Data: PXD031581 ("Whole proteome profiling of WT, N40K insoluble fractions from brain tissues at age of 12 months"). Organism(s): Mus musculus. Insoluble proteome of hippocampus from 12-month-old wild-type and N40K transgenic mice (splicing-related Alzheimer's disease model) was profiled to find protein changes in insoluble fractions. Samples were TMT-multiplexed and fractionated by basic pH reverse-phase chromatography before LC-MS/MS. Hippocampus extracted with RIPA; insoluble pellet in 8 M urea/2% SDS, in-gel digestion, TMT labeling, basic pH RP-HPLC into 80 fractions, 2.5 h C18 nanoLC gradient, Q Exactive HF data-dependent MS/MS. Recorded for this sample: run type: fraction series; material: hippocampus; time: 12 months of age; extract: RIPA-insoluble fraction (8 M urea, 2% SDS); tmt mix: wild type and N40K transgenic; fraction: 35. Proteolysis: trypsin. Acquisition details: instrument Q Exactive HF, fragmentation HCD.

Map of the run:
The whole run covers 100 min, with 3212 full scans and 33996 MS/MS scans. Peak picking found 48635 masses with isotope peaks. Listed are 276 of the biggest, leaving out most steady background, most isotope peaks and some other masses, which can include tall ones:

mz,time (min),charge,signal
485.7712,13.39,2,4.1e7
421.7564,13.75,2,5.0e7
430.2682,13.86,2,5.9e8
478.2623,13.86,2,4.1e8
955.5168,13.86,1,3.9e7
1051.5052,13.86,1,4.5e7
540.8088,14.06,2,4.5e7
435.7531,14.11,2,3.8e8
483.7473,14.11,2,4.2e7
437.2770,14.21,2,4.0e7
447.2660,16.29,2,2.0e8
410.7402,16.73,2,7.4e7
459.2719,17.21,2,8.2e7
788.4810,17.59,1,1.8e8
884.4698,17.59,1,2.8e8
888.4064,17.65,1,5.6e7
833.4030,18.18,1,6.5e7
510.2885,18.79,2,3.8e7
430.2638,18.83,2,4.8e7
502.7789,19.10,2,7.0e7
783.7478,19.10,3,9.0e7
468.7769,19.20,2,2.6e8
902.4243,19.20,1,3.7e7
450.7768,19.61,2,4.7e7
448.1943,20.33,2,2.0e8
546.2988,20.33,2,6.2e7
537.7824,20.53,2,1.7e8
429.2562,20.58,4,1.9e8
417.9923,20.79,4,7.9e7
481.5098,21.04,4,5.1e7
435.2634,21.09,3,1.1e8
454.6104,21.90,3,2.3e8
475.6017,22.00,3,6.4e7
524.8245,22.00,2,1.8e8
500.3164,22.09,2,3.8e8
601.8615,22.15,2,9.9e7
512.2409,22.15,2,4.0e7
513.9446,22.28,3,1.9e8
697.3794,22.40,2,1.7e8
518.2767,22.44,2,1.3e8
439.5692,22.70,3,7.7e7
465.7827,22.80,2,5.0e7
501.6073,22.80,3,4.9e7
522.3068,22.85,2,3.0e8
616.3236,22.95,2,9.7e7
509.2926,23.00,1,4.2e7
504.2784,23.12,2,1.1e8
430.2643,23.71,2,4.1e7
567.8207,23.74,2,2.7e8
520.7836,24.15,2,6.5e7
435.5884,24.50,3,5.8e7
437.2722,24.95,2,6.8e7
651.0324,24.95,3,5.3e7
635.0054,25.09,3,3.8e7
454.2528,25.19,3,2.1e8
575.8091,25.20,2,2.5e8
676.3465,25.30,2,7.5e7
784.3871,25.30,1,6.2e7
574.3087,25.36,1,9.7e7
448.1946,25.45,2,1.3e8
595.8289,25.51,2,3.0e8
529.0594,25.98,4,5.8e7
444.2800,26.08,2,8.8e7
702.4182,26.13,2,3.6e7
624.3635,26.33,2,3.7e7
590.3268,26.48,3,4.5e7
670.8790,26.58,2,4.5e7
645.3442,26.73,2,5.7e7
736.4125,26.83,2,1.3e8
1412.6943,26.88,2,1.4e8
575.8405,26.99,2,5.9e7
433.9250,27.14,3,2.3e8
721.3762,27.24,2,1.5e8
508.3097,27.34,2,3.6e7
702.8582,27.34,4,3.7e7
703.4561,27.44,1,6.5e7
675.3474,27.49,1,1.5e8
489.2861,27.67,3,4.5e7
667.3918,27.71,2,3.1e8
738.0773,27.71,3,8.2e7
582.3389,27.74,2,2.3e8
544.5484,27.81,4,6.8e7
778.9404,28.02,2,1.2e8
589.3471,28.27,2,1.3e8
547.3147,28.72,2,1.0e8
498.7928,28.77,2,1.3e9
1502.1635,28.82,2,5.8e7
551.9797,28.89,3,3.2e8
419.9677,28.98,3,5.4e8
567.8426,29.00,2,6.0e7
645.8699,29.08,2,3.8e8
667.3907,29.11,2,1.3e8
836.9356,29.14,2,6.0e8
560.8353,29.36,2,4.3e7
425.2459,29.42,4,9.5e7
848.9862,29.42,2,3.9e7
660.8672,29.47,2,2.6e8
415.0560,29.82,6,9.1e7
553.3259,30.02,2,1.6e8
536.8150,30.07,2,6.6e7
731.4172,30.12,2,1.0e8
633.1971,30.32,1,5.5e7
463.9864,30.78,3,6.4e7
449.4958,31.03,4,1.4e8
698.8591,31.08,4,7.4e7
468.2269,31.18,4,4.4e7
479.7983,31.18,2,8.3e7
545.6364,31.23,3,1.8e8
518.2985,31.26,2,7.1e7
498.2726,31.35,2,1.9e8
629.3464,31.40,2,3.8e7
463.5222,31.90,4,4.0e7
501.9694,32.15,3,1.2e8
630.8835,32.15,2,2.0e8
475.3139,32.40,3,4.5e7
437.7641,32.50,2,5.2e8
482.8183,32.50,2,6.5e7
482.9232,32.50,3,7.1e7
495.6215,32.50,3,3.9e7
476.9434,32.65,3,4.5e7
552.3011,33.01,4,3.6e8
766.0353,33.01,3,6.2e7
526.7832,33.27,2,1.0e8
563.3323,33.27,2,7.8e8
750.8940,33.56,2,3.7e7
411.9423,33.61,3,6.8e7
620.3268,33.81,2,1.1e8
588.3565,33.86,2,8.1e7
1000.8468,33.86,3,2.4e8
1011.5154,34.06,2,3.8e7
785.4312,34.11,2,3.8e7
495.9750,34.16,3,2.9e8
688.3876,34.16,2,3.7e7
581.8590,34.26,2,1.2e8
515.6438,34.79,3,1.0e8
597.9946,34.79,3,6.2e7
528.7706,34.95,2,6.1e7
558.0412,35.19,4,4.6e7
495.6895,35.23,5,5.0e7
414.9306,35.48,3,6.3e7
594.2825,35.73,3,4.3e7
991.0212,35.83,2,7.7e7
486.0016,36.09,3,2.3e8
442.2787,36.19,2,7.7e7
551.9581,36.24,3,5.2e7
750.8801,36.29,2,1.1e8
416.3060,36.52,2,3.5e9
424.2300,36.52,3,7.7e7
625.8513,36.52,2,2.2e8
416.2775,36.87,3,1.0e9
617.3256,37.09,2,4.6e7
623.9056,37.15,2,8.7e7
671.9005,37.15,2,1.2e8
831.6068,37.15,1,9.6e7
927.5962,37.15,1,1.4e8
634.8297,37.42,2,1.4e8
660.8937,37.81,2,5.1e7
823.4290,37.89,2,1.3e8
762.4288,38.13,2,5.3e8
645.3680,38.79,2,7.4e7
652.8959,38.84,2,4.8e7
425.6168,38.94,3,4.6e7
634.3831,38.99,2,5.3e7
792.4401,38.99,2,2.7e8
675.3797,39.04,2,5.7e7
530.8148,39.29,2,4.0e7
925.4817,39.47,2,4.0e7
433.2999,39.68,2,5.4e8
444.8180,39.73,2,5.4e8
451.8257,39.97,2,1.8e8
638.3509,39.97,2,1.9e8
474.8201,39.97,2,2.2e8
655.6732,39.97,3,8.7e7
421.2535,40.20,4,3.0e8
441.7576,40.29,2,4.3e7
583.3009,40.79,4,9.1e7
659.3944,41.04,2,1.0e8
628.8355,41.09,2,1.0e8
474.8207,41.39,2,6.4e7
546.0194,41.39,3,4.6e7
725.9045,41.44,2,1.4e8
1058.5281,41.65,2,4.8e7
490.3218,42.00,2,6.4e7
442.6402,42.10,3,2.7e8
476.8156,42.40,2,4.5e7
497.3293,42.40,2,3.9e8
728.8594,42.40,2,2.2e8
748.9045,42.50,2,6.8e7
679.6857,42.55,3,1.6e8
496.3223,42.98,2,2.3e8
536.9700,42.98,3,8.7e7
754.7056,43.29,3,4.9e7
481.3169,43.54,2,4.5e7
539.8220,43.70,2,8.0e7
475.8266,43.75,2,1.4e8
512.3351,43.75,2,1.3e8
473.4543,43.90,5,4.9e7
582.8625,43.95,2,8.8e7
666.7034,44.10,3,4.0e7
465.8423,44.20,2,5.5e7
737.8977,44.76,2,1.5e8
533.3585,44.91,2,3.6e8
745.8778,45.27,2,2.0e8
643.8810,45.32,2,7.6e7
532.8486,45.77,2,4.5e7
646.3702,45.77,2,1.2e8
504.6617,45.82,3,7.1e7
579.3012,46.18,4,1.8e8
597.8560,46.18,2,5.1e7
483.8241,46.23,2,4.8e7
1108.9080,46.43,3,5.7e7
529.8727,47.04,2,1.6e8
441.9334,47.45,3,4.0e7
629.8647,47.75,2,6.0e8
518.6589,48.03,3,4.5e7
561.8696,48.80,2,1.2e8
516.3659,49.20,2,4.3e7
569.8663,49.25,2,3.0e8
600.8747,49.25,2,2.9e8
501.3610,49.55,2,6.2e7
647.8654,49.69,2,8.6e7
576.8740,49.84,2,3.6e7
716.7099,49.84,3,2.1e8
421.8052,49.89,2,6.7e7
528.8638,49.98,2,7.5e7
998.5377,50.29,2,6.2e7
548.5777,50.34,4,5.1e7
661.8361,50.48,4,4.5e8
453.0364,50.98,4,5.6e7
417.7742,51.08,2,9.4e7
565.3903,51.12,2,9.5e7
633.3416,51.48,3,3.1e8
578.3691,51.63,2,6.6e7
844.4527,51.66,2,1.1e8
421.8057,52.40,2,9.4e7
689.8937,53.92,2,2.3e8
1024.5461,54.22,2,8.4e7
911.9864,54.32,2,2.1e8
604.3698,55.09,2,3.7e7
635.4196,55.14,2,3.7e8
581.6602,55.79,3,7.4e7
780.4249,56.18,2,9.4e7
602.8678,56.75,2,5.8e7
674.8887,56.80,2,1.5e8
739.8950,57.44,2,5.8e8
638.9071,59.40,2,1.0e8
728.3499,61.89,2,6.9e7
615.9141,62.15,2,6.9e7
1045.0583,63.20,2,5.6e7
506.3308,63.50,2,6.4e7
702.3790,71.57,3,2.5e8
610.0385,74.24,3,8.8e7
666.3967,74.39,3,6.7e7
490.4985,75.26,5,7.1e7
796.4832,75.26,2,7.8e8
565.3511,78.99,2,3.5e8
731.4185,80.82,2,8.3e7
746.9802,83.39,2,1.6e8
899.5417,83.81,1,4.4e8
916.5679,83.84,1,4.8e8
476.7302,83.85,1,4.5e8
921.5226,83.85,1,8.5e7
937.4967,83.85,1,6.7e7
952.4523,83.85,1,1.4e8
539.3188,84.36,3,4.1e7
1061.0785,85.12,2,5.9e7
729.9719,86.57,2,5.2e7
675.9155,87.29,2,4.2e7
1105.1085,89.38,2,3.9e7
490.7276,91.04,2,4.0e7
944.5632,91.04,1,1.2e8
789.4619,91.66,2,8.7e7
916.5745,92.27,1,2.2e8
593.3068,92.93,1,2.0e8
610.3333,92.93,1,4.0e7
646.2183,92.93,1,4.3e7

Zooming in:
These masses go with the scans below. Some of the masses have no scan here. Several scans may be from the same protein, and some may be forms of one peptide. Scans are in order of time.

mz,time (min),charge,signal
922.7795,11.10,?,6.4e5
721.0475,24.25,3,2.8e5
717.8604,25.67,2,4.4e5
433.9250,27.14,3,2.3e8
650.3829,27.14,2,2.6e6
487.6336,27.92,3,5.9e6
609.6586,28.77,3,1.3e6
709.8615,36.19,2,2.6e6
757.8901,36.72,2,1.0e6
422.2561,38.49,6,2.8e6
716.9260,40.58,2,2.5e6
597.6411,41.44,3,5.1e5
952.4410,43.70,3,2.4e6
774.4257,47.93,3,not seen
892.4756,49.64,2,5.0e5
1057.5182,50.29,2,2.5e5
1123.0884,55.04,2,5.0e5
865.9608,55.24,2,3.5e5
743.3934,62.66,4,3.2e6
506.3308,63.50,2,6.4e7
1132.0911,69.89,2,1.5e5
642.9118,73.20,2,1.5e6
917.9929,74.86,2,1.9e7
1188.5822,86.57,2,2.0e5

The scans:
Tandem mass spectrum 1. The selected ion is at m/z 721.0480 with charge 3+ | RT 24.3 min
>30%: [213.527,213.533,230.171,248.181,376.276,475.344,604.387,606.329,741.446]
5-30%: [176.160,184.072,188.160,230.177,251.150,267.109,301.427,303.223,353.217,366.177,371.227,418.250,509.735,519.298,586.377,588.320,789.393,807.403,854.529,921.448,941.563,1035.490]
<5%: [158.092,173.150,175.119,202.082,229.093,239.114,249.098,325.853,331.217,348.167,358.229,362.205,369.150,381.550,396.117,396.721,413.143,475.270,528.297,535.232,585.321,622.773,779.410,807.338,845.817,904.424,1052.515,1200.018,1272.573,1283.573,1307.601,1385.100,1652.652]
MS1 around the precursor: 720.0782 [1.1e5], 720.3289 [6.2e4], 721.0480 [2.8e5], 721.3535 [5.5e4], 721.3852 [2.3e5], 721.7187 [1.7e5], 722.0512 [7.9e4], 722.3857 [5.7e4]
Call: [+229.1629]-TSTSNSNNNASLHEVK[+229.1629], probability 0.99
Source protein: Girdin (Ccdc88a, Q5SNZ0)
Peak annotations: SN-18 internal = 184.072 | SN internal = 202.082 | NN internal = 229.093 | intact tag = 230.171 | HE-28 internal = 239.114 | HE-18 internal = 249.098 | LH internal = 251.150 | HE internal = 267.109 | a1 = 303.223 | b1 = 331.217 | HEV-18 internal = 348.167 | HEV internal = 366.177 | y4^2 = 371.227 | y1 = 376.276 | b2 = 418.250 | y2 = 475.344 | b3 = 519.298 | y3-18 = 586.377 | b4-18 = 588.320 | y3 = 604.387 | b4 = 606.329 | y4 = 741.446 | a6 = 779.410 | b6-18 = 789.393 | b6 = 807.403 | y5 = 854.529 | b7-17 = 904.424 | b7 = 921.448 | y6 = 941.563 | b8 = 1035.490 | b11 = 1307.601

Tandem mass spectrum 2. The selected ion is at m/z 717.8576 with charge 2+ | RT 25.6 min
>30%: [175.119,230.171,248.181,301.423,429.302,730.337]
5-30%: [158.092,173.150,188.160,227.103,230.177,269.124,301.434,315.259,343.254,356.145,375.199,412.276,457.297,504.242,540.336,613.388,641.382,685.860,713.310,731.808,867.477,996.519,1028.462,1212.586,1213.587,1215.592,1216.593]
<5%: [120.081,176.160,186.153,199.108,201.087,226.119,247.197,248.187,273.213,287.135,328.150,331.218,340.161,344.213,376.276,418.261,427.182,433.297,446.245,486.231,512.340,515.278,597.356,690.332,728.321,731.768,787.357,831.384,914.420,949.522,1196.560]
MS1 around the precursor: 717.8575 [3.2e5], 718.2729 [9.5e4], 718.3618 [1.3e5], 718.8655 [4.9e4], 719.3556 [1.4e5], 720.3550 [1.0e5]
Call: [+229.1629]-LNM[+15.9949]TPEEAER, probability 0.99
Source protein: Eukaryotic translation initiation factor 3 subunit E (Eif3e, P60229)
Peak annotations: y1-17 = 158.092 | y1 = 175.119 | intact tag = 230.171 | y2-17 = 287.135 | a1 = 315.259 | TPE internal = 328.150 | b1 = 343.254 | PEE internal = 356.145 | y3 = 375.199 | PEEA internal = 427.182 | a2 = 429.302 | b2 = 457.297 | y4-18 = 486.231 | y4 = 504.242 | b3-64 = 540.336 | b4-64 = 641.382 | precursor-64^2 = 685.860 | y6-17 = 713.310 | y6 = 730.337 | y7 = 831.384 | b6-64 = 867.477 | y8-64 = 914.420 | b7-64 = 996.519 | y9-64 = 1028.462

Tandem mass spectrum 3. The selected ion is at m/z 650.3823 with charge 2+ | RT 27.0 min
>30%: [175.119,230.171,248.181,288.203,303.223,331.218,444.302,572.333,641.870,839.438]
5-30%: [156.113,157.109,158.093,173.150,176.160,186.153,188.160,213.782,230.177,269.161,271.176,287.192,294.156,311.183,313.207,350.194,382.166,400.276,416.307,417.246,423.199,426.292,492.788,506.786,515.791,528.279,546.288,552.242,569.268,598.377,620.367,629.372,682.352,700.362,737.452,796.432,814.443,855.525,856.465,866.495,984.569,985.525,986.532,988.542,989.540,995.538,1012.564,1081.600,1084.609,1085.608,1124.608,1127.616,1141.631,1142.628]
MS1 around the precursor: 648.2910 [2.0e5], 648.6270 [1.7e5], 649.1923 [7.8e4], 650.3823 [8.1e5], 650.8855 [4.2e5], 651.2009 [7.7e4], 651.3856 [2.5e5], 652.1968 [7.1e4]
Call: [+229.1629]-TIPGREELR, probability 0.99
Source protein: Disks large-associated protein 3 (Dlgap3, Q6PFD5)
Peak annotations: y1-18 = 157.109 | y1-17 = 158.093 | y1 = 175.119 | intact tag = 230.171 | y2-17 = 271.176 | y2 = 288.203 | a1 = 303.223 | PGR internal = 311.183 | b1 = 331.218 | a2 = 416.307 | y3 = 417.246 | b2-18 = 426.292 | b2 = 444.302 | b7^2 = 506.786 | y4-18 = 528.279 | y4 = 546.288 | PGREE internal = 569.268 | b4 = 598.377 | precursor-17^2 = 641.870 | PGREEL internal = 682.352 | b5-17 = 737.452 | y7-17 = 839.438 | y7 = 856.465 | b6-17 = 866.495 | a7 = 984.569 | b7-17 = 995.538 | b7 = 1012.564

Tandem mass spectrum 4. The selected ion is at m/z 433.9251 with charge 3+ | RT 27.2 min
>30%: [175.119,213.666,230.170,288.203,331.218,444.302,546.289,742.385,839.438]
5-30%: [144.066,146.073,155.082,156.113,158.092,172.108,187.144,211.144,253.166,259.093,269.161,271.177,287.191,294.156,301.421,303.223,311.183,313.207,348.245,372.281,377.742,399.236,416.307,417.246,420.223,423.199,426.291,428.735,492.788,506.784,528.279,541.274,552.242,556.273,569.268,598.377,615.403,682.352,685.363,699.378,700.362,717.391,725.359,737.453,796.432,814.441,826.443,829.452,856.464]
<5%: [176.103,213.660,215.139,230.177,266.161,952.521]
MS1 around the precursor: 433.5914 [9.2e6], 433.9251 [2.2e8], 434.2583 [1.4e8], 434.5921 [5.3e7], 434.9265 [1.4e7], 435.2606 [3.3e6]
Same neutral mass as scan 3, at another charge and at about the same time. Shared peaks include scan 3's b2, b4, b7^2, y1, y2, y3, y4 and y7.
Call: [+229.1629]-TIPGREELR, probability 0.99
Source protein: Disks large-associated protein 3 (Dlgap3, Q6PFD5)
Peak annotations: PG internal = 155.082 | y1-17 = 158.092 | y1 = 175.119 | IP internal = 211.144 | intact tag = 230.170 | EE internal = 259.093 | y2-17 = 271.177 | y2 = 288.203 | a1 = 303.223 | PGR internal = 311.183 | b1 = 331.218 | b5^2 = 377.742 | y3-18 = 399.236 | a2 = 416.307 | y3 = 417.246 | y7-17^2 = 420.223 | b2-18 = 426.291 | y7^2 = 428.735 | b2 = 444.302 | b7^2 = 506.784 | y4-18 = 528.279 | y4 = 546.289 | PGREE internal = 569.268 | b4 = 598.377 | PGREEL internal = 682.352 | y5-17 = 685.363 | b5-17 = 737.453 | y6-17 = 742.385 | y7-17 = 839.438 | y7 = 856.464 | y8-17 = 952.521

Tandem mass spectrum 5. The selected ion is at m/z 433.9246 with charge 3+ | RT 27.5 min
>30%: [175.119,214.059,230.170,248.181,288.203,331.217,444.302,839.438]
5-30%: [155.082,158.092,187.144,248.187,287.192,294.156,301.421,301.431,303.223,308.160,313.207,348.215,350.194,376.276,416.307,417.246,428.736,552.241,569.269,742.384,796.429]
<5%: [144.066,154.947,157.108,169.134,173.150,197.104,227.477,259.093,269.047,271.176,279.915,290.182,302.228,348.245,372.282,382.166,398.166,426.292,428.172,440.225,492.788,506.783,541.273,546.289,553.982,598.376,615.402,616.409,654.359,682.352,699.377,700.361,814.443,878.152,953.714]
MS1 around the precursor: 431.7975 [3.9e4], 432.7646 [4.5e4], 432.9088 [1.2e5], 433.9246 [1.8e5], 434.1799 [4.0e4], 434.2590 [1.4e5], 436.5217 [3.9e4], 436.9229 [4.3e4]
Same precursor as scan 4 and at about the same time. Shared peaks include scan 4's b2, b4, b7^2, y1, y2, y3, y4 and y7^2.
Call: [+229.1629]-TIPGREELR, probability 0.99
Source protein: Disks large-associated protein 3 (Dlgap3, Q6PFD5)
Peak annotations: PG internal = 155.082 | y1-18 = 157.108 | y1-17 = 158.092 | y1 = 175.119 | intact tag = 230.170 | EE internal = 259.093 | y2-17 = 271.176 | y2 = 288.203 | a1 = 303.223 | b1 = 331.217 | a2 = 416.307 | y3 = 417.246 | b2-18 = 426.292 | y7^2 = 428.736 | PGRE internal = 440.225 | b2 = 444.302 | b7^2 = 506.783 | y4 = 546.289 | PGREE internal = 569.269 | b4 = 598.376 | PGREEL internal = 682.352 | y6-17 = 742.384 | y7-17 = 839.438

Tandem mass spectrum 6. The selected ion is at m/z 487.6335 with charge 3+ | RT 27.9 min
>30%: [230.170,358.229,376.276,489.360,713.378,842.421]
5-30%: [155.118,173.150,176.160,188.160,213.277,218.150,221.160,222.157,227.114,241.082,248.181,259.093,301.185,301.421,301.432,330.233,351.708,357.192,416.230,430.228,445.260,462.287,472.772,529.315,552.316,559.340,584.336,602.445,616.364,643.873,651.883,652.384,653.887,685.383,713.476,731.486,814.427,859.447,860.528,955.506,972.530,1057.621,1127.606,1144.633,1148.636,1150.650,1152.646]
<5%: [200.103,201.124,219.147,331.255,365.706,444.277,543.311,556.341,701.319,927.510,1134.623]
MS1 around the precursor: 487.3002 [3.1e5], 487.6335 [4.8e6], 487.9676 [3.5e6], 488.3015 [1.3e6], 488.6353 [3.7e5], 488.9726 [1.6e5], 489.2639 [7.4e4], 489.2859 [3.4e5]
Call: [+229.1629]-QSREELIK[+229.1629], probability 0.99
Source protein: Phosphatase and actin regulator 1 (Phactr1, Q2M3X8)
Peak annotations: intact tag = 230.170 | EE-18 internal = 241.082 | EE internal = 259.093 | b3^2 = 301.185 | a1 = 330.233 | b4-17^2 = 357.192 | b1 = 358.229 | b4^2 = 365.706 | y1 = 376.276 | b5^2 = 430.228 | b2 = 445.260 | y2 = 489.360 | b7^2 = 543.311 | b3-17 = 584.336 | y3 = 602.445 | b4-17 = 713.378 | y4-18 = 713.476 | y4 = 731.486 | b5-17 = 842.421 | b5 = 859.447 | y5 = 860.528 | b6-17 = 955.506 | b6 = 972.530

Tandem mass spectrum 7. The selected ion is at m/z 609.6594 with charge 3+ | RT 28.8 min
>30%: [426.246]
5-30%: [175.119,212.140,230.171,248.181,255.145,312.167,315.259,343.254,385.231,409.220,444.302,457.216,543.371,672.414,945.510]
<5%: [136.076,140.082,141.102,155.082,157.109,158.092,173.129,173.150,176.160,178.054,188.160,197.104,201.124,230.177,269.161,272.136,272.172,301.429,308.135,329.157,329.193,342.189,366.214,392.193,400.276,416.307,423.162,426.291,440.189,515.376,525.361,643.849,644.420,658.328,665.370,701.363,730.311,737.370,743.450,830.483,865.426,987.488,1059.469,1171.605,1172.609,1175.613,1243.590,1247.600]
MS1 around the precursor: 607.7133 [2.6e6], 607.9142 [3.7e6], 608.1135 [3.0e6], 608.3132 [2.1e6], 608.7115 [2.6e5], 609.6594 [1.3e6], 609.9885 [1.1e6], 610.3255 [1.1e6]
Call: [+229.1629]-LTVEASDQGRDPGPR, probability 0.99
Source protein: Cadherin EGF LAG seven-pass G-type receptor 2 (Celsr2, Q9R0M0)
Peak annotations: PG internal = 155.082 | y1-18 = 157.109 | y1-17 = 158.092 | TV-28 internal = 173.129 | y1 = 175.119 | TV internal = 201.124 | intact tag = 230.171 | y2-17 = 255.145 | RD internal = 272.136 | y2 = 272.172 | y3-17 = 312.167 | a1 = 315.259 | GRD internal = 329.157 | y3 = 329.193 | QGR internal = 342.189 | b1 = 343.254 | y4-17 = 409.220 | a2 = 416.307 | y4 = 426.246 | b2-18 = 426.291 | b2 = 444.302 | DQGR internal = 457.216 | a3 = 515.376 | b3-18 = 525.361 | b3 = 543.371 | b10^2 = 643.849 | a4 = 644.420 | b4 = 672.414 | b11^2 = 701.363 | y7-17 = 737.370 | b5 = 743.450 | b6 = 830.483 | y8-17 = 865.426 | b7 = 945.510

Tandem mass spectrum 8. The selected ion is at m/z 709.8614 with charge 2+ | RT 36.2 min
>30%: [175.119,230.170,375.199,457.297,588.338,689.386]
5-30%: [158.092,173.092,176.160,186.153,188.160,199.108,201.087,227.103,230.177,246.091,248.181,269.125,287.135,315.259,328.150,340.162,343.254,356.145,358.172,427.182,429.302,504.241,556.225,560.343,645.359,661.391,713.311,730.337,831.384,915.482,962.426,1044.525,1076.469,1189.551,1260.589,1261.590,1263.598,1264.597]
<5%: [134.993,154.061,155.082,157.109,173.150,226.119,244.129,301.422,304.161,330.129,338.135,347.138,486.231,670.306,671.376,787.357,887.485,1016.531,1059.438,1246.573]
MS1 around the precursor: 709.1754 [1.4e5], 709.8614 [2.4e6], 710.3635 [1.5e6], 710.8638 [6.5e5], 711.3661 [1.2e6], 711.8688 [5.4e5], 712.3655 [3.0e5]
Against scan 2, the neutral mass is about 15.99 Da lighter. Shared peaks include that scan's b1, b2, y1, y3, y4, y6 and y7.
Call: [+229.1629]-LNMTPEEAER, probability 0.99
Source protein: Eukaryotic translation initiation factor 3 subunit E (Eif3e, P60229)
Peak annotations: y1-18 = 157.109 | y1-17 = 158.092 | EA-28 internal = 173.092 | y1 = 175.119 | TP internal = 199.108 | EA internal = 201.087 | PE internal = 227.103 | intact tag = 230.170 | NM internal = 246.091 | y2-17 = 287.135 | y2 = 304.161 | a1 = 315.259 | TPE internal = 328.150 | EEA internal = 330.129 | PEE-18 internal = 338.135 | b1 = 343.254 | NMT internal = 347.138 | PEE internal = 356.145 | y3-17 = 358.172 | y3 = 375.199 | PEEA internal = 427.182 | a2 = 429.302 | b2 = 457.297 | y4-18 = 486.231 | y4 = 504.241 | PEEAE internal = 556.225 | a3 = 560.343 | b3 = 588.338 | a4 = 661.391 | b4-18 = 671.376 | b4 = 689.386 | y6-17 = 713.311 | y6 = 730.337 | y7 = 831.384 | a6 = 887.485 | b6 = 915.482 | y8 = 962.426 | a7 = 1016.531 | b7 = 1044.525 | y9-17 = 1059.438 | y9 = 1076.469

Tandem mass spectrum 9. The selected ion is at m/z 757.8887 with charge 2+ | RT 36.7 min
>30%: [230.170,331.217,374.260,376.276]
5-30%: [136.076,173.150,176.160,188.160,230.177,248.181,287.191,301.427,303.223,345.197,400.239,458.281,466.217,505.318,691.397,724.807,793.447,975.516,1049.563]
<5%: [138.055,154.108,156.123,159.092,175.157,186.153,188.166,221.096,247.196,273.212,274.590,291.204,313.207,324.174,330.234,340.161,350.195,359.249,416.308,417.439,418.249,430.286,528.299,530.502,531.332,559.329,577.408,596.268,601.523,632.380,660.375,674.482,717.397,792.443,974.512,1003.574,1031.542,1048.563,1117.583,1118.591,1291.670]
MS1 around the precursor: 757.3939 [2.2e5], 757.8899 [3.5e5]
Call: not identified

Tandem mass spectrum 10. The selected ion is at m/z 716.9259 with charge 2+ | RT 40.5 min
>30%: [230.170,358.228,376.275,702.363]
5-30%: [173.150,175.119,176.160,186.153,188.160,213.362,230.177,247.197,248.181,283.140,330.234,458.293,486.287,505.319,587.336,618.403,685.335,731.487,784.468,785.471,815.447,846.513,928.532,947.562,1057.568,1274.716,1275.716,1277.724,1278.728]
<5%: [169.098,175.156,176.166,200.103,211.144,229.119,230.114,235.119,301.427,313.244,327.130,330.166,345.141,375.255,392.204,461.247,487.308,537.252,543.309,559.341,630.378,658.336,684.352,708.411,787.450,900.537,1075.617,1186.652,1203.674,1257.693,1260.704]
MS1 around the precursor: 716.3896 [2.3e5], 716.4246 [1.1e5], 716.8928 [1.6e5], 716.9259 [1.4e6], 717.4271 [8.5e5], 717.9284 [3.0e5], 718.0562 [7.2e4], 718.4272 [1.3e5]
Call: [+229.1629]-QQTDILEK[+229.1629], probability 0.99
Source protein: Unconventional myosin-IXa (Myo9a, Q8C170)
Peak annotations: DI internal = 229.119 | QT internal = 230.114 | intact tag = 230.170 | QTD-18 internal = 327.130 | TDI internal = 330.166 | a1 = 330.234 | QTD internal = 345.141 | b1 = 358.228 | y1 = 376.275 | a2 = 458.293 | b2 = 486.287 | y2-18 = 487.308 | y2 = 505.319 | a3 = 559.341 | b3 = 587.336 | y3 = 618.403 | b4-18 = 684.352 | b4-17 = 685.335 | b4 = 702.363 | precursor-17^2 = 708.411 | y4 = 731.487 | a5 = 787.450 | b5 = 815.447 | y5 = 846.513 | a6 = 900.537 | b6 = 928.532 | y6 = 947.562 | b7 = 1057.568 | y7 = 1075.617

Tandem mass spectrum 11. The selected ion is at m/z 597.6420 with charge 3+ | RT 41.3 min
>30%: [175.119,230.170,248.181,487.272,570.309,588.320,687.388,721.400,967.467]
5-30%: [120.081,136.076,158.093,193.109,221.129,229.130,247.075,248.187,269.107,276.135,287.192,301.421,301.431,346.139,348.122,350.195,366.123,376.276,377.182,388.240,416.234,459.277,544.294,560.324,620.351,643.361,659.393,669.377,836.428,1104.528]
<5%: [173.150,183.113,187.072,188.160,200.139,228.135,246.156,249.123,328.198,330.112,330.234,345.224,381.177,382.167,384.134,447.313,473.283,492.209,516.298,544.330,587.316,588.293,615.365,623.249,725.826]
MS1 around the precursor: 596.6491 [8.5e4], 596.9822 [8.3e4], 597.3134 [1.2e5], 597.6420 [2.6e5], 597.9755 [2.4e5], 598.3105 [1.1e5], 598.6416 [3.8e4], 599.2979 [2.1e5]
Call: [+229.1629]-GEATVHMDTFQVAR, probability 0.99
Source protein: PTB-containing, cubilin and LRP1-interacting protein (Pid1, Q3UBG2)
Peak annotations: imm(F) = 120.081 | y1-17 = 158.093 | y1 = 175.119 | QV-28 internal = 200.139 | TF-28 internal = 221.129 | QV internal = 228.135 | y2-17 = 229.130 | intact tag = 230.170 | y2 = 246.156 | MD internal = 247.075 | TF internal = 249.123 | HM internal = 269.107 | FQ internal = 276.135 | b1 = 287.192 | y3-17 = 328.198 | MDT-18 internal = 330.112 | y3 = 345.224 | MDT internal = 348.122 | TFQ internal = 377.182 | HMD internal = 384.134 | a2 = 388.240 | b2 = 416.234 | a3 = 459.277 | y4 = 473.283 | b3 = 487.272 | DTFQ internal = 492.209 | a4 = 560.324 | b4-18 = 570.309 | b4 = 588.320 | y5 = 620.351 | a5 = 659.393 | b5-18 = 669.377 | b5 = 687.388 | y6 = 721.400 | y7 = 836.428 | y8 = 967.467 | y9 = 1104.528

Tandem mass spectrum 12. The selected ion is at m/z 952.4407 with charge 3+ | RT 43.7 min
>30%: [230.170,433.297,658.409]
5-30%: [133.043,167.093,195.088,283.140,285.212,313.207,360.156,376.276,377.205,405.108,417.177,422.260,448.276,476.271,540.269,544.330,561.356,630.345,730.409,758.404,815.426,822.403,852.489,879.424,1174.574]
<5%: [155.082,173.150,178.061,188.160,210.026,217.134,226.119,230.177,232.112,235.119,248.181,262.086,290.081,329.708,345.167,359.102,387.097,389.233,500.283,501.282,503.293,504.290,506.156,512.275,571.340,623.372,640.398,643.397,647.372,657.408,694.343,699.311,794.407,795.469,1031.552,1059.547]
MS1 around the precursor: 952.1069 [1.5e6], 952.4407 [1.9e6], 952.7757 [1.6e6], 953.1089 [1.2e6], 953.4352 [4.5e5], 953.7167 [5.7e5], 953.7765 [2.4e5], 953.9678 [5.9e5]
Call: [+229.1629]-M[+15.9949]YPGQGPFDTC[+57.0215]EDC[+57.0215]VGHPQGK[+229.1629] with an M+1 precursor, probability 0.98
Source protein: Disks large-associated protein 3 (Dlgap3, Q6PFD5)
Peak annotations: imm(C(cam)) = 133.043 | PG internal = 155.082 | GH-28 internal = 167.093 | GH internal = 195.088 | PQ internal = 226.119 | intact tag = 230.170 | HP internal = 235.119 | TC[+57.0215] internal = 262.086 | PGQ internal = 283.140 | C[+57.0215]E internal = 290.081 | y4^2 = 329.708 | PFD internal = 360.156 | y1 = 376.276 | b1 = 377.205 | C[+57.0215]ED-18 internal = 387.097 | C[+57.0215]ED internal = 405.108 | GPFD internal = 417.177 | y2 = 433.297 | b2-64 = 476.271 | DTC[+57.0215]E internal = 506.156 | a2 = 512.275 | b2 = 540.269 | y3-17 = 544.330 | y3 = 561.356 | b4-64 = 630.345 | y4-18 = 640.398 | y4 = 658.409 | b4 = 694.343 | b5-64 = 758.404 | a5 = 794.407 | y5 = 795.469 | b6-64 = 815.426 | b5 = 822.403 | y6 = 852.489 | b6 = 879.424 | b8-64 = 1059.547 | b9-64 = 1174.574

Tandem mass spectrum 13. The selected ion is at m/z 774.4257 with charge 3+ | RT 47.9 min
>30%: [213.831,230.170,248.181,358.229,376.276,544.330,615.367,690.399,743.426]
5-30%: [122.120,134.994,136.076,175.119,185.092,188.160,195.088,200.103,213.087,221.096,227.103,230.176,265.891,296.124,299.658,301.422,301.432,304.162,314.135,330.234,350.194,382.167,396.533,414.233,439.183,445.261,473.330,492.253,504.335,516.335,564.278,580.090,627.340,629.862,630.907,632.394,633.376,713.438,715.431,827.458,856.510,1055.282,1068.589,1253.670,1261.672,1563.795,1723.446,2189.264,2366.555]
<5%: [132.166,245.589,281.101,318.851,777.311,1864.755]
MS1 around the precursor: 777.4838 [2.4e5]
Call: [+229.1629]-QSVAQLPDPESLHGEQK[+229.1629], probability 0.99
Source protein: Ubiquitin carboxyl-terminal hydrolase 20 (Usp20, Q8C6M1)
Peak annotations: PD-28 internal = 185.092 | HG internal = 195.088 | AQ internal = 200.103 | PD internal = 213.087 | PE internal = 227.103 | intact tag = 230.170 | PES-18 internal = 296.124 | PES internal = 314.135 | a1 = 330.234 | b1 = 358.229 | y1 = 376.276 | y5^2 = 414.233 | PDPE internal = 439.183 | b2 = 445.261 | y2 = 504.335 | a3 = 516.335 | b3 = 544.330 | PESLH internal = 564.278 | b4 = 615.367 | y9^2 = 627.340 | y3 = 633.376 | y4 = 690.399 | a5 = 715.431 | b5 = 743.426 | y5 = 827.458 | b6 = 856.510 | b8 = 1068.589 | y9 = 1253.670

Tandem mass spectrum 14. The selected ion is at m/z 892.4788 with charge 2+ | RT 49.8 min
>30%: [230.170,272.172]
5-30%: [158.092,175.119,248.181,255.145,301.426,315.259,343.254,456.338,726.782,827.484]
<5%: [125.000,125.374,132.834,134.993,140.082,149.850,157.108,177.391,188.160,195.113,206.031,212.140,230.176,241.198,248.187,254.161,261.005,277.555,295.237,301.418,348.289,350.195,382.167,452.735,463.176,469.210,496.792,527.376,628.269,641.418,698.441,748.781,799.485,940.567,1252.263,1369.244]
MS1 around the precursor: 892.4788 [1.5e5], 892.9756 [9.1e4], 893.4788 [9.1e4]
Call: [+229.1629]-ILANGEIVQDDDPR, probability 0.99
Source protein: Protein FAM241B (Fam241b, Q9D882)
Peak annotations: y1-18 = 157.108 | y1-17 = 158.092 | y1 = 175.119 | intact tag = 230.170 | y2-18 = 254.161 | y2-17 = 255.145 | y2 = 272.172 | a1 = 315.259 | b1 = 343.254 | b2 = 456.338 | b3 = 527.376 | b4 = 641.418 | b5 = 698.441 | a6 = 799.485 | b6 = 827.484 | b7 = 940.567

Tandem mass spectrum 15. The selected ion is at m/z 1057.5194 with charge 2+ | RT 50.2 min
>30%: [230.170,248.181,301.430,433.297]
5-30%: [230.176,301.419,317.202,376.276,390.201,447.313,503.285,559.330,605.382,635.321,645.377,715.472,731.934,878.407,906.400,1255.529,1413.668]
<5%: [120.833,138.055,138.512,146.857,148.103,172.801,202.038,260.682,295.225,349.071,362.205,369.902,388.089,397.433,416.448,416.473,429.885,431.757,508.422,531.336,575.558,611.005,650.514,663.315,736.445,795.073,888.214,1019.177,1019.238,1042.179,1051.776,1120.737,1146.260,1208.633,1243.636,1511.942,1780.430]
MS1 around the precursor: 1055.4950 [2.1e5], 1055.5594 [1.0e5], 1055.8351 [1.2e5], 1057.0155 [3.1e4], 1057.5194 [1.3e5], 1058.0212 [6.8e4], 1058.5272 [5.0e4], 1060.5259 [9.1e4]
Call: [+229.1629]-C[+57.0215]LC[+57.0215]NEGYELTPDGK[+229.1629], probability 0.99
Source protein: Fibrillin-2 (Fbn2, Q61555)
Peak annotations: intact tag = 230.170 | a1 = 362.205 | y1 = 376.276 | b1 = 390.201 | y2 = 433.297 | b2 = 503.285 | a3 = 635.321 | y4 = 645.377 | b3 = 663.315 | a5 = 878.407 | b5 = 906.400 | y9 = 1208.633 | b8 = 1255.529

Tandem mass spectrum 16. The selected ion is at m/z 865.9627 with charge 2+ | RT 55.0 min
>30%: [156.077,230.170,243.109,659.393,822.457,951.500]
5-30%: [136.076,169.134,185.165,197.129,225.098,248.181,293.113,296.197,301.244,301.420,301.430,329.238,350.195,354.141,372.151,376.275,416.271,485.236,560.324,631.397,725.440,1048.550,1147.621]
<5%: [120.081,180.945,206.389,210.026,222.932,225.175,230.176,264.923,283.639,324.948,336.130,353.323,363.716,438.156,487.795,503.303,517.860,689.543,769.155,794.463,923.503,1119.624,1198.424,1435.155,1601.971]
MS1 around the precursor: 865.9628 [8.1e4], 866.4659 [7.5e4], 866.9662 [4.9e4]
Call: [+229.1629]-VSSGVYEPVVIESH, probability 0.99
Source protein: Early estrogen-induced gene 1 protein (Eeig1, Q78T81)
Peak annotations: imm(Y) = 136.076 | y1 = 156.077 | PV-28 internal = 169.134 | PV internal = 197.129 | y2-18 = 225.098 | intact tag = 230.170 | y2 = 243.109 | YE internal = 293.113 | PVV internal = 296.197 | a1 = 301.244 | b1 = 329.238 | y3-18 = 354.141 | y3 = 372.151 | b2 = 416.271 | y4 = 485.236 | b3 = 503.303 | b4 = 560.324 | a5 = 631.397 | b5 = 659.393 | a6 = 794.463 | b6 = 822.457 | a7 = 923.503 | b7 = 951.500 | b8 = 1048.550 | a9 = 1119.624 | b9 = 1147.621

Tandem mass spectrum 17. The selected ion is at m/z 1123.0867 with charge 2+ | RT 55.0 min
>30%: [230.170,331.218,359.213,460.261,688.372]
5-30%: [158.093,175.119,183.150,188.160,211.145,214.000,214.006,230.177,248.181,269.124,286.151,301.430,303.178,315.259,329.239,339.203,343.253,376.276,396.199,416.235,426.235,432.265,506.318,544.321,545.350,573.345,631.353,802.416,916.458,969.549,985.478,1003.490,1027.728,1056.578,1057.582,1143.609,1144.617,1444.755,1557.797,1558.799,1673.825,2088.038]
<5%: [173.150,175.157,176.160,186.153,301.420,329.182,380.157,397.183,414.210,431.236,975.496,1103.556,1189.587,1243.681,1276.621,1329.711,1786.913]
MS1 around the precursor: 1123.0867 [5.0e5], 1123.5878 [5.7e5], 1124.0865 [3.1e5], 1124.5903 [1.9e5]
Call: [+229.1629]-ETIDNNSVSSPLQSLQQR, probability 0.99
Source protein: Eukaryotic translation initiation factor 3 subunit E (Eif3e, P60229)
Peak annotations: y1-17 = 158.093 | y1 = 175.119 | PL-28 internal = 183.150 | PL internal = 211.145 | intact tag = 230.170 | y2-17 = 286.151 | y2 = 303.178 | LQS internal = 329.182 | a1 = 331.218 | PLQ internal = 339.203 | b1 = 359.213 | y3-17 = 414.210 | SPLQ internal = 426.235 | y3 = 431.236 | a2 = 432.265 | b2 = 460.261 | y4 = 544.321 | a3 = 545.350 | b3 = 573.345 | y5 = 631.353 | b4 = 688.372 | b5 = 802.416 | b6 = 916.458 | y8 = 969.549 | a7 = 975.496 | b7-18 = 985.478 | b7 = 1003.490 | y9 = 1056.578 | y9 M+1 = 1057.582 | y10 = 1143.609 | b9 = 1189.587 | b10 = 1276.621 | y12 = 1329.711 | y14 = 1557.797

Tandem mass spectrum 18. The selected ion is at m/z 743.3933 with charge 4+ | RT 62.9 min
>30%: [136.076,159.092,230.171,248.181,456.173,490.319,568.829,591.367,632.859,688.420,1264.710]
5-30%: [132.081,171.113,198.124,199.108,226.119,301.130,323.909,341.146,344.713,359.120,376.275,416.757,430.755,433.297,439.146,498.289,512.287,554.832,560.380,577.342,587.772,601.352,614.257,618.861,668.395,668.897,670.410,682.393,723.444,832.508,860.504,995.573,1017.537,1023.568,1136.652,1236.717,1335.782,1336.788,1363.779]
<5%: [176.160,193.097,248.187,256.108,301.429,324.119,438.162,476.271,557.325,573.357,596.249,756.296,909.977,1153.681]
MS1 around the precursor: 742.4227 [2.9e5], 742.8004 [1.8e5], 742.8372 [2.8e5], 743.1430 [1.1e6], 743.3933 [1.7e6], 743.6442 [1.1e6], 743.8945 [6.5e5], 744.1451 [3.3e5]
Call: [+229.1629]-ARTYHYLQVPQDDWGGYPTGGK[+229.1629] with an M+3 precursor, probability 0.60
Source protein: Disks large-associated protein 3 (Dlgap3, Q6PFD5), if the peptide is right
Peak annotations: imm(Y) = 136.076 | imm(W) = 159.092 | intact tag = 230.171 | WGG internal = 301.130 | PQD internal = 341.146 | y5^2 = 344.713 | QDD internal = 359.120 | y1 = 376.275 | y2 = 433.297 | PQDD internal = 456.173 | y3 = 490.319 | y4-18 = 573.357 | y4 = 591.367 | y5-18 = 670.410 | y5 = 688.420

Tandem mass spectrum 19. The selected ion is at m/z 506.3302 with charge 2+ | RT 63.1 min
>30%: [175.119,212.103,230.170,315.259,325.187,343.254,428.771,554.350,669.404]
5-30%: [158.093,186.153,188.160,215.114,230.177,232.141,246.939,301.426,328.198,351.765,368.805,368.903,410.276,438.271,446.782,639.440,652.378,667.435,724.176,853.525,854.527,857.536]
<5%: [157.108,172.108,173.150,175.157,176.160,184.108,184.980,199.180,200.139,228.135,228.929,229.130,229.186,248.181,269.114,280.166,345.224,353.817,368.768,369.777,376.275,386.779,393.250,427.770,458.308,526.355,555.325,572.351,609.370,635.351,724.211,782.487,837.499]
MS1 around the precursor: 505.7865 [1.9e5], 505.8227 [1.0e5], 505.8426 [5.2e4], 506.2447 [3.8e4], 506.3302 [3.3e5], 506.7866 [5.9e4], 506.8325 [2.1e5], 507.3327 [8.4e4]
Call: [+229.1629]-LPNLLGR, probability 0.99
Source protein: Sorting and assembly machinery component 50 homolog (Samm50, Q8BGH2)
Peak annotations: y1-18 = 157.108 | y1-17 = 158.093 | y1 = 175.119 | y2-17 = 215.114 | intact tag = 230.170 | y2 = 232.141 | a1 = 315.259 | PNL internal = 325.187 | y3-17 = 328.198 | b1 = 343.254 | y3 = 345.224 | PNLL internal = 438.271 | y4 = 458.308 | a3 = 526.355 | b3 = 554.350 | y5-17 = 555.325 | y5 = 572.351 | a4 = 639.440 | y6-17 = 652.378 | b4 = 667.435 | y6 = 669.404

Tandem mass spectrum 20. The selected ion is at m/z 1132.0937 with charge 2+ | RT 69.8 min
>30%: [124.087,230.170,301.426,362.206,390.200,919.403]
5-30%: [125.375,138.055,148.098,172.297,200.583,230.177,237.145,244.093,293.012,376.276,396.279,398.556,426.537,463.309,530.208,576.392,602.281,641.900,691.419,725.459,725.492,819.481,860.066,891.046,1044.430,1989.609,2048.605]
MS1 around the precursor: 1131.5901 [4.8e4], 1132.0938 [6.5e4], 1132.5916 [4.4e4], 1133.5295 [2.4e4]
Call: [+229.1629]-C[+57.0215]PDTTDPLQSVQDISK[+229.1629] with an M+1 precursor, probability 0.99
Source protein: Unconventional myosin-IXa (Myo9a, Q8C170)
Peak annotations: intact tag = 230.170 | a1 = 362.206 | y1 = 376.276 | b1 = 390.200 | y2 = 463.309 | PDTTD internal = 530.208 | y3 = 576.392 | b3 = 602.281 | y4 = 691.419 | y5 = 819.481 | b6 = 919.403

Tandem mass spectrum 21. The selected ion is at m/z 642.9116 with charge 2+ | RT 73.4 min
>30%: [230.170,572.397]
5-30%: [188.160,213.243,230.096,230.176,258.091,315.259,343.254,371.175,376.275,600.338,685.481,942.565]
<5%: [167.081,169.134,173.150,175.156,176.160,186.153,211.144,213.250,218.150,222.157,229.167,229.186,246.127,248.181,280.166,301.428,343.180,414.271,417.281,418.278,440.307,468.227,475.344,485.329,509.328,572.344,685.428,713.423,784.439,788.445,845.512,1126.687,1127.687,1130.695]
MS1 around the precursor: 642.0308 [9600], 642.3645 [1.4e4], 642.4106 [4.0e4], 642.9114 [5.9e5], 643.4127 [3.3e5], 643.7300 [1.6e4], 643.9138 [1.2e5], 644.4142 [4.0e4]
Call: [+229.1629]-LPC[+57.0215]LPVK[+229.1629], probability 0.99
Source protein: Phosphatase and actin regulator 1 (Phactr1, Q2M3X8)
Peak annotations: LP internal = 211.144 | PC[+57.0215]-28 internal = 230.096 | intact tag = 230.170 | PC[+57.0215] internal = 258.091 | a1 = 315.259 | b1 = 343.254 | PC[+57.0215]L internal = 371.175 | y1 = 376.275 | b2 = 440.307 | PC[+57.0215]LP internal = 468.227 | y2 = 475.344 | a3 = 572.344 | y3 = 572.397 | b3 = 600.338 | a4 = 685.428 | y4 = 685.481 | b4 = 713.423 | y5 = 845.512 | y6 = 942.565

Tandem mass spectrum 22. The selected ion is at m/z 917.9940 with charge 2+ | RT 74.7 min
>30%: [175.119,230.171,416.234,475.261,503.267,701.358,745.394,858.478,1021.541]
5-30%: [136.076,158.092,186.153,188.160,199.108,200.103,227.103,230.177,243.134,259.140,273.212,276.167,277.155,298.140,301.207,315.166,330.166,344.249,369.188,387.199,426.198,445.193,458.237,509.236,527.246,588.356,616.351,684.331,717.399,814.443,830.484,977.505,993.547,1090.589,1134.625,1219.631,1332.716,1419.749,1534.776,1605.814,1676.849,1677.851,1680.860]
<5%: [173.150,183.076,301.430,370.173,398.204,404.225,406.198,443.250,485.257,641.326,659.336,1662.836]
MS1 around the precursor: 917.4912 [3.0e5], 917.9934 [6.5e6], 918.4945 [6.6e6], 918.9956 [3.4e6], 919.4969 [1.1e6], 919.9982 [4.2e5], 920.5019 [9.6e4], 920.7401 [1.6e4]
Call: [+229.1629]-ADSIEIYIPEAQTR, probability 0.99
Source protein: Disks large-associated protein 3 (Dlgap3, Q6PFD5) (or a close relative)
Peak annotations: imm(Y) = 136.076 | y1-17 = 158.092 | y1 = 175.119 | PE-28 internal = 199.108 | AQ internal = 200.103 | PE internal = 227.103 | intact tag = 230.171 | IE internal = 243.134 | y2-17 = 259.140 | a1 = 273.212 | y2 = 276.167 | IY internal = 277.155 | PEA internal = 298.140 | b1 = 301.207 | SIE internal = 330.166 | y3-17 = 387.199 | y3 = 404.225 | EIY internal = 406.198 | b2 = 416.234 | PEAQ internal = 426.198 | SIEI internal = 443.250 | DSIE internal = 445.193 | y4-17 = 458.237 | y4 = 475.261 | b3-18 = 485.257 | b3 = 503.267 | PEAQT internal = 527.246 | a4 = 588.356 | b4 = 616.351 | y6-17 = 684.331 | y6 = 701.358 | a5 = 717.399 | b5 = 745.394 | y7 = 814.443 | a6 = 830.484 | b6 = 858.478 | y8 = 977.505 | a7 = 993.547 | b7 = 1021.541 | y9 = 1090.589 | b8 = 1134.625 | y10 = 1219.631 | y11 = 1332.716 | y12 = 1419.749 | y13 = 1534.776

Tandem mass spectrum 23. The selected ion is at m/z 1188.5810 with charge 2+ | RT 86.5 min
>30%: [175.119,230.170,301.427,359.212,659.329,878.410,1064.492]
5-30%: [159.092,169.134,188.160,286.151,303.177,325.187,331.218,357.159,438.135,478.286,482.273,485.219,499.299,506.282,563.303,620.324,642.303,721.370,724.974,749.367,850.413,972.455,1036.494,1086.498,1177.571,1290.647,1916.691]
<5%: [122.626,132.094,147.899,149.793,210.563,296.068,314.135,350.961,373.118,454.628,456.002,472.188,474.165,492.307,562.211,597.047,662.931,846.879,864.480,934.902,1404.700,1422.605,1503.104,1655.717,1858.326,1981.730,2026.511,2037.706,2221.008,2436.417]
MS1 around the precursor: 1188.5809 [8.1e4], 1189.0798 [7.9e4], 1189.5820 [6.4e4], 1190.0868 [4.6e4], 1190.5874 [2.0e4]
Call: [+229.1629]-EFGGEEWILNPTDC[+57.0215]PVQR, probability 0.99
Source protein: Unconventional myosin-IXa (Myo9a, Q8C170)
Peak annotations: imm(W) = 159.092 | y1 = 175.119 | intact tag = 230.170 | y2-17 = 286.151 | y2 = 303.177 | PTD internal = 314.135 | LNP internal = 325.187 | a1 = 331.218 | C[+57.0215]PV internal = 357.159 | b1 = 359.212 | DC[+57.0215]P internal = 373.118 | DC[+57.0215]PV internal = 472.188 | PTDC[+57.0215] internal = 474.165 | a2 = 478.286 | y4-17 = 482.273 | C[+57.0215]PVQ internal = 485.219 | y4 = 499.299 | b2 = 506.282 | b3 = 563.303 | b4 = 620.324 | y5-17 = 642.303 | y5 = 659.329 | a5 = 721.370 | b5 = 749.367 | a6 = 850.413 | b6 = 878.410 | y8 = 972.455 | a7 = 1036.494 | b7 = 1064.492 | y9 = 1086.498 | b8 = 1177.571 | b9 = 1290.647 | b10 = 1404.700

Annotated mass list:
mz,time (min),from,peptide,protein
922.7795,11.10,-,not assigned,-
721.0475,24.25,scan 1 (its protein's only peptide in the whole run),[+229.1629]-TSTSNSNNNASLHEVK[+229.1629],Ccdc88a (rests on one peptide)
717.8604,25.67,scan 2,[+229.1629]-LNM[+15.9949]TPEEAER,Eif3e
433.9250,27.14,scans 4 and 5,[+229.1629]-TIPGREELR,Dlgap3
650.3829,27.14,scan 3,[+229.1629]-TIPGREELR,Dlgap3
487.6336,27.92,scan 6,[+229.1629]-QSREELIK[+229.1629],Phactr1
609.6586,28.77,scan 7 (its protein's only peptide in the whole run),[+229.1629]-LTVEASDQGRDPGPR,Celsr2 (rests on one peptide)
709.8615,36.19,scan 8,[+229.1629]-LNMTPEEAER,Eif3e
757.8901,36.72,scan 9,not assigned,-
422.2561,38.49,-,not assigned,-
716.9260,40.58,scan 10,[+229.1629]-QQTDILEK[+229.1629],Myo9a
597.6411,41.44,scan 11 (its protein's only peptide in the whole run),[+229.1629]-GEATVHMDTFQVAR,Pid1 (rests on one peptide)
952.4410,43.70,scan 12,[+229.1629]-M[+15.9949]YPGQGPFDTC[+57.0215]EDC[+57.0215]VGHPQGK[+229.1629] with an M+1 precursor,Dlgap3
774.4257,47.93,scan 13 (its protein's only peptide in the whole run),[+229.1629]-QSVAQLPDPESLHGEQK[+229.1629],Usp20 (rests on one peptide)
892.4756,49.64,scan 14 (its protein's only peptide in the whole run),[+229.1629]-ILANGEIVQDDDPR,Fam241b (rests on one peptide)
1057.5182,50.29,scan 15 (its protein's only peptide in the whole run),[+229.1629]-C[+57.0215]LC[+57.0215]NEGYELTPDGK[+229.1629],Fbn2 (rests on one peptide)
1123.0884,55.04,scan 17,[+229.1629]-ETIDNNSVSSPLQSLQQR,Eif3e
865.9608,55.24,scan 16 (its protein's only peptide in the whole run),[+229.1629]-VSSGVYEPVVIESH,Eeig1 (rests on one peptide)
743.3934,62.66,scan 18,[+229.1629]-ARTYHYLQVPQDDWGGYPTGGK[+229.1629] with an M+3 precursor (uncertain),"Dlgap3, if the peptide is right"
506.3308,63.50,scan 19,[+229.1629]-LPNLLGR,Samm50
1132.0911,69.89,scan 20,[+229.1629]-C[+57.0215]PDTTDPLQSVQDISK[+229.1629] with an M+1 precursor,Myo9a
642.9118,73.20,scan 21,[+229.1629]-LPC[+57.0215]LPVK[+229.1629],Phactr1
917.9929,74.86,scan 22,[+229.1629]-ADSIEIYIPEAQTR,Dlgap3 (or a close relative)
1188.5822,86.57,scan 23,[+229.1629]-EFGGEEWILNPTDC[+57.0215]PVQR,Myo9a

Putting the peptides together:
- Scans 2, 8 and 17: 2 peptides of Eukaryotic translation initiation factor 3 subunit E (Eif3e, P60229). These scans cover residues 194-211 and 360-369 of its 445 residues.
- Scans 3, 4, 5, 12 and 22: 3 peptides of Disks large-associated protein 3 (Dlgap3, Q6PFD5). These scans cover residues 93-113, 613-621 and 963-976 of its 977 residues. 1 of the peptides could also come from a close relative. Scan 18 may belong here too.
- Scans 6 and 21: 2 peptides of Phosphatase and actin regulator 1 (Phactr1, Q2M3X8). These scans cover residues 148-155 and 229-235 of its 580 residues.
- Scans 10, 20 and 23: 3 peptides of Unconventional myosin-IXa (Myo9a, Q8C170). These scans cover residues 68-85, 1525-1532 and 2222-2237 of its 2542 residues.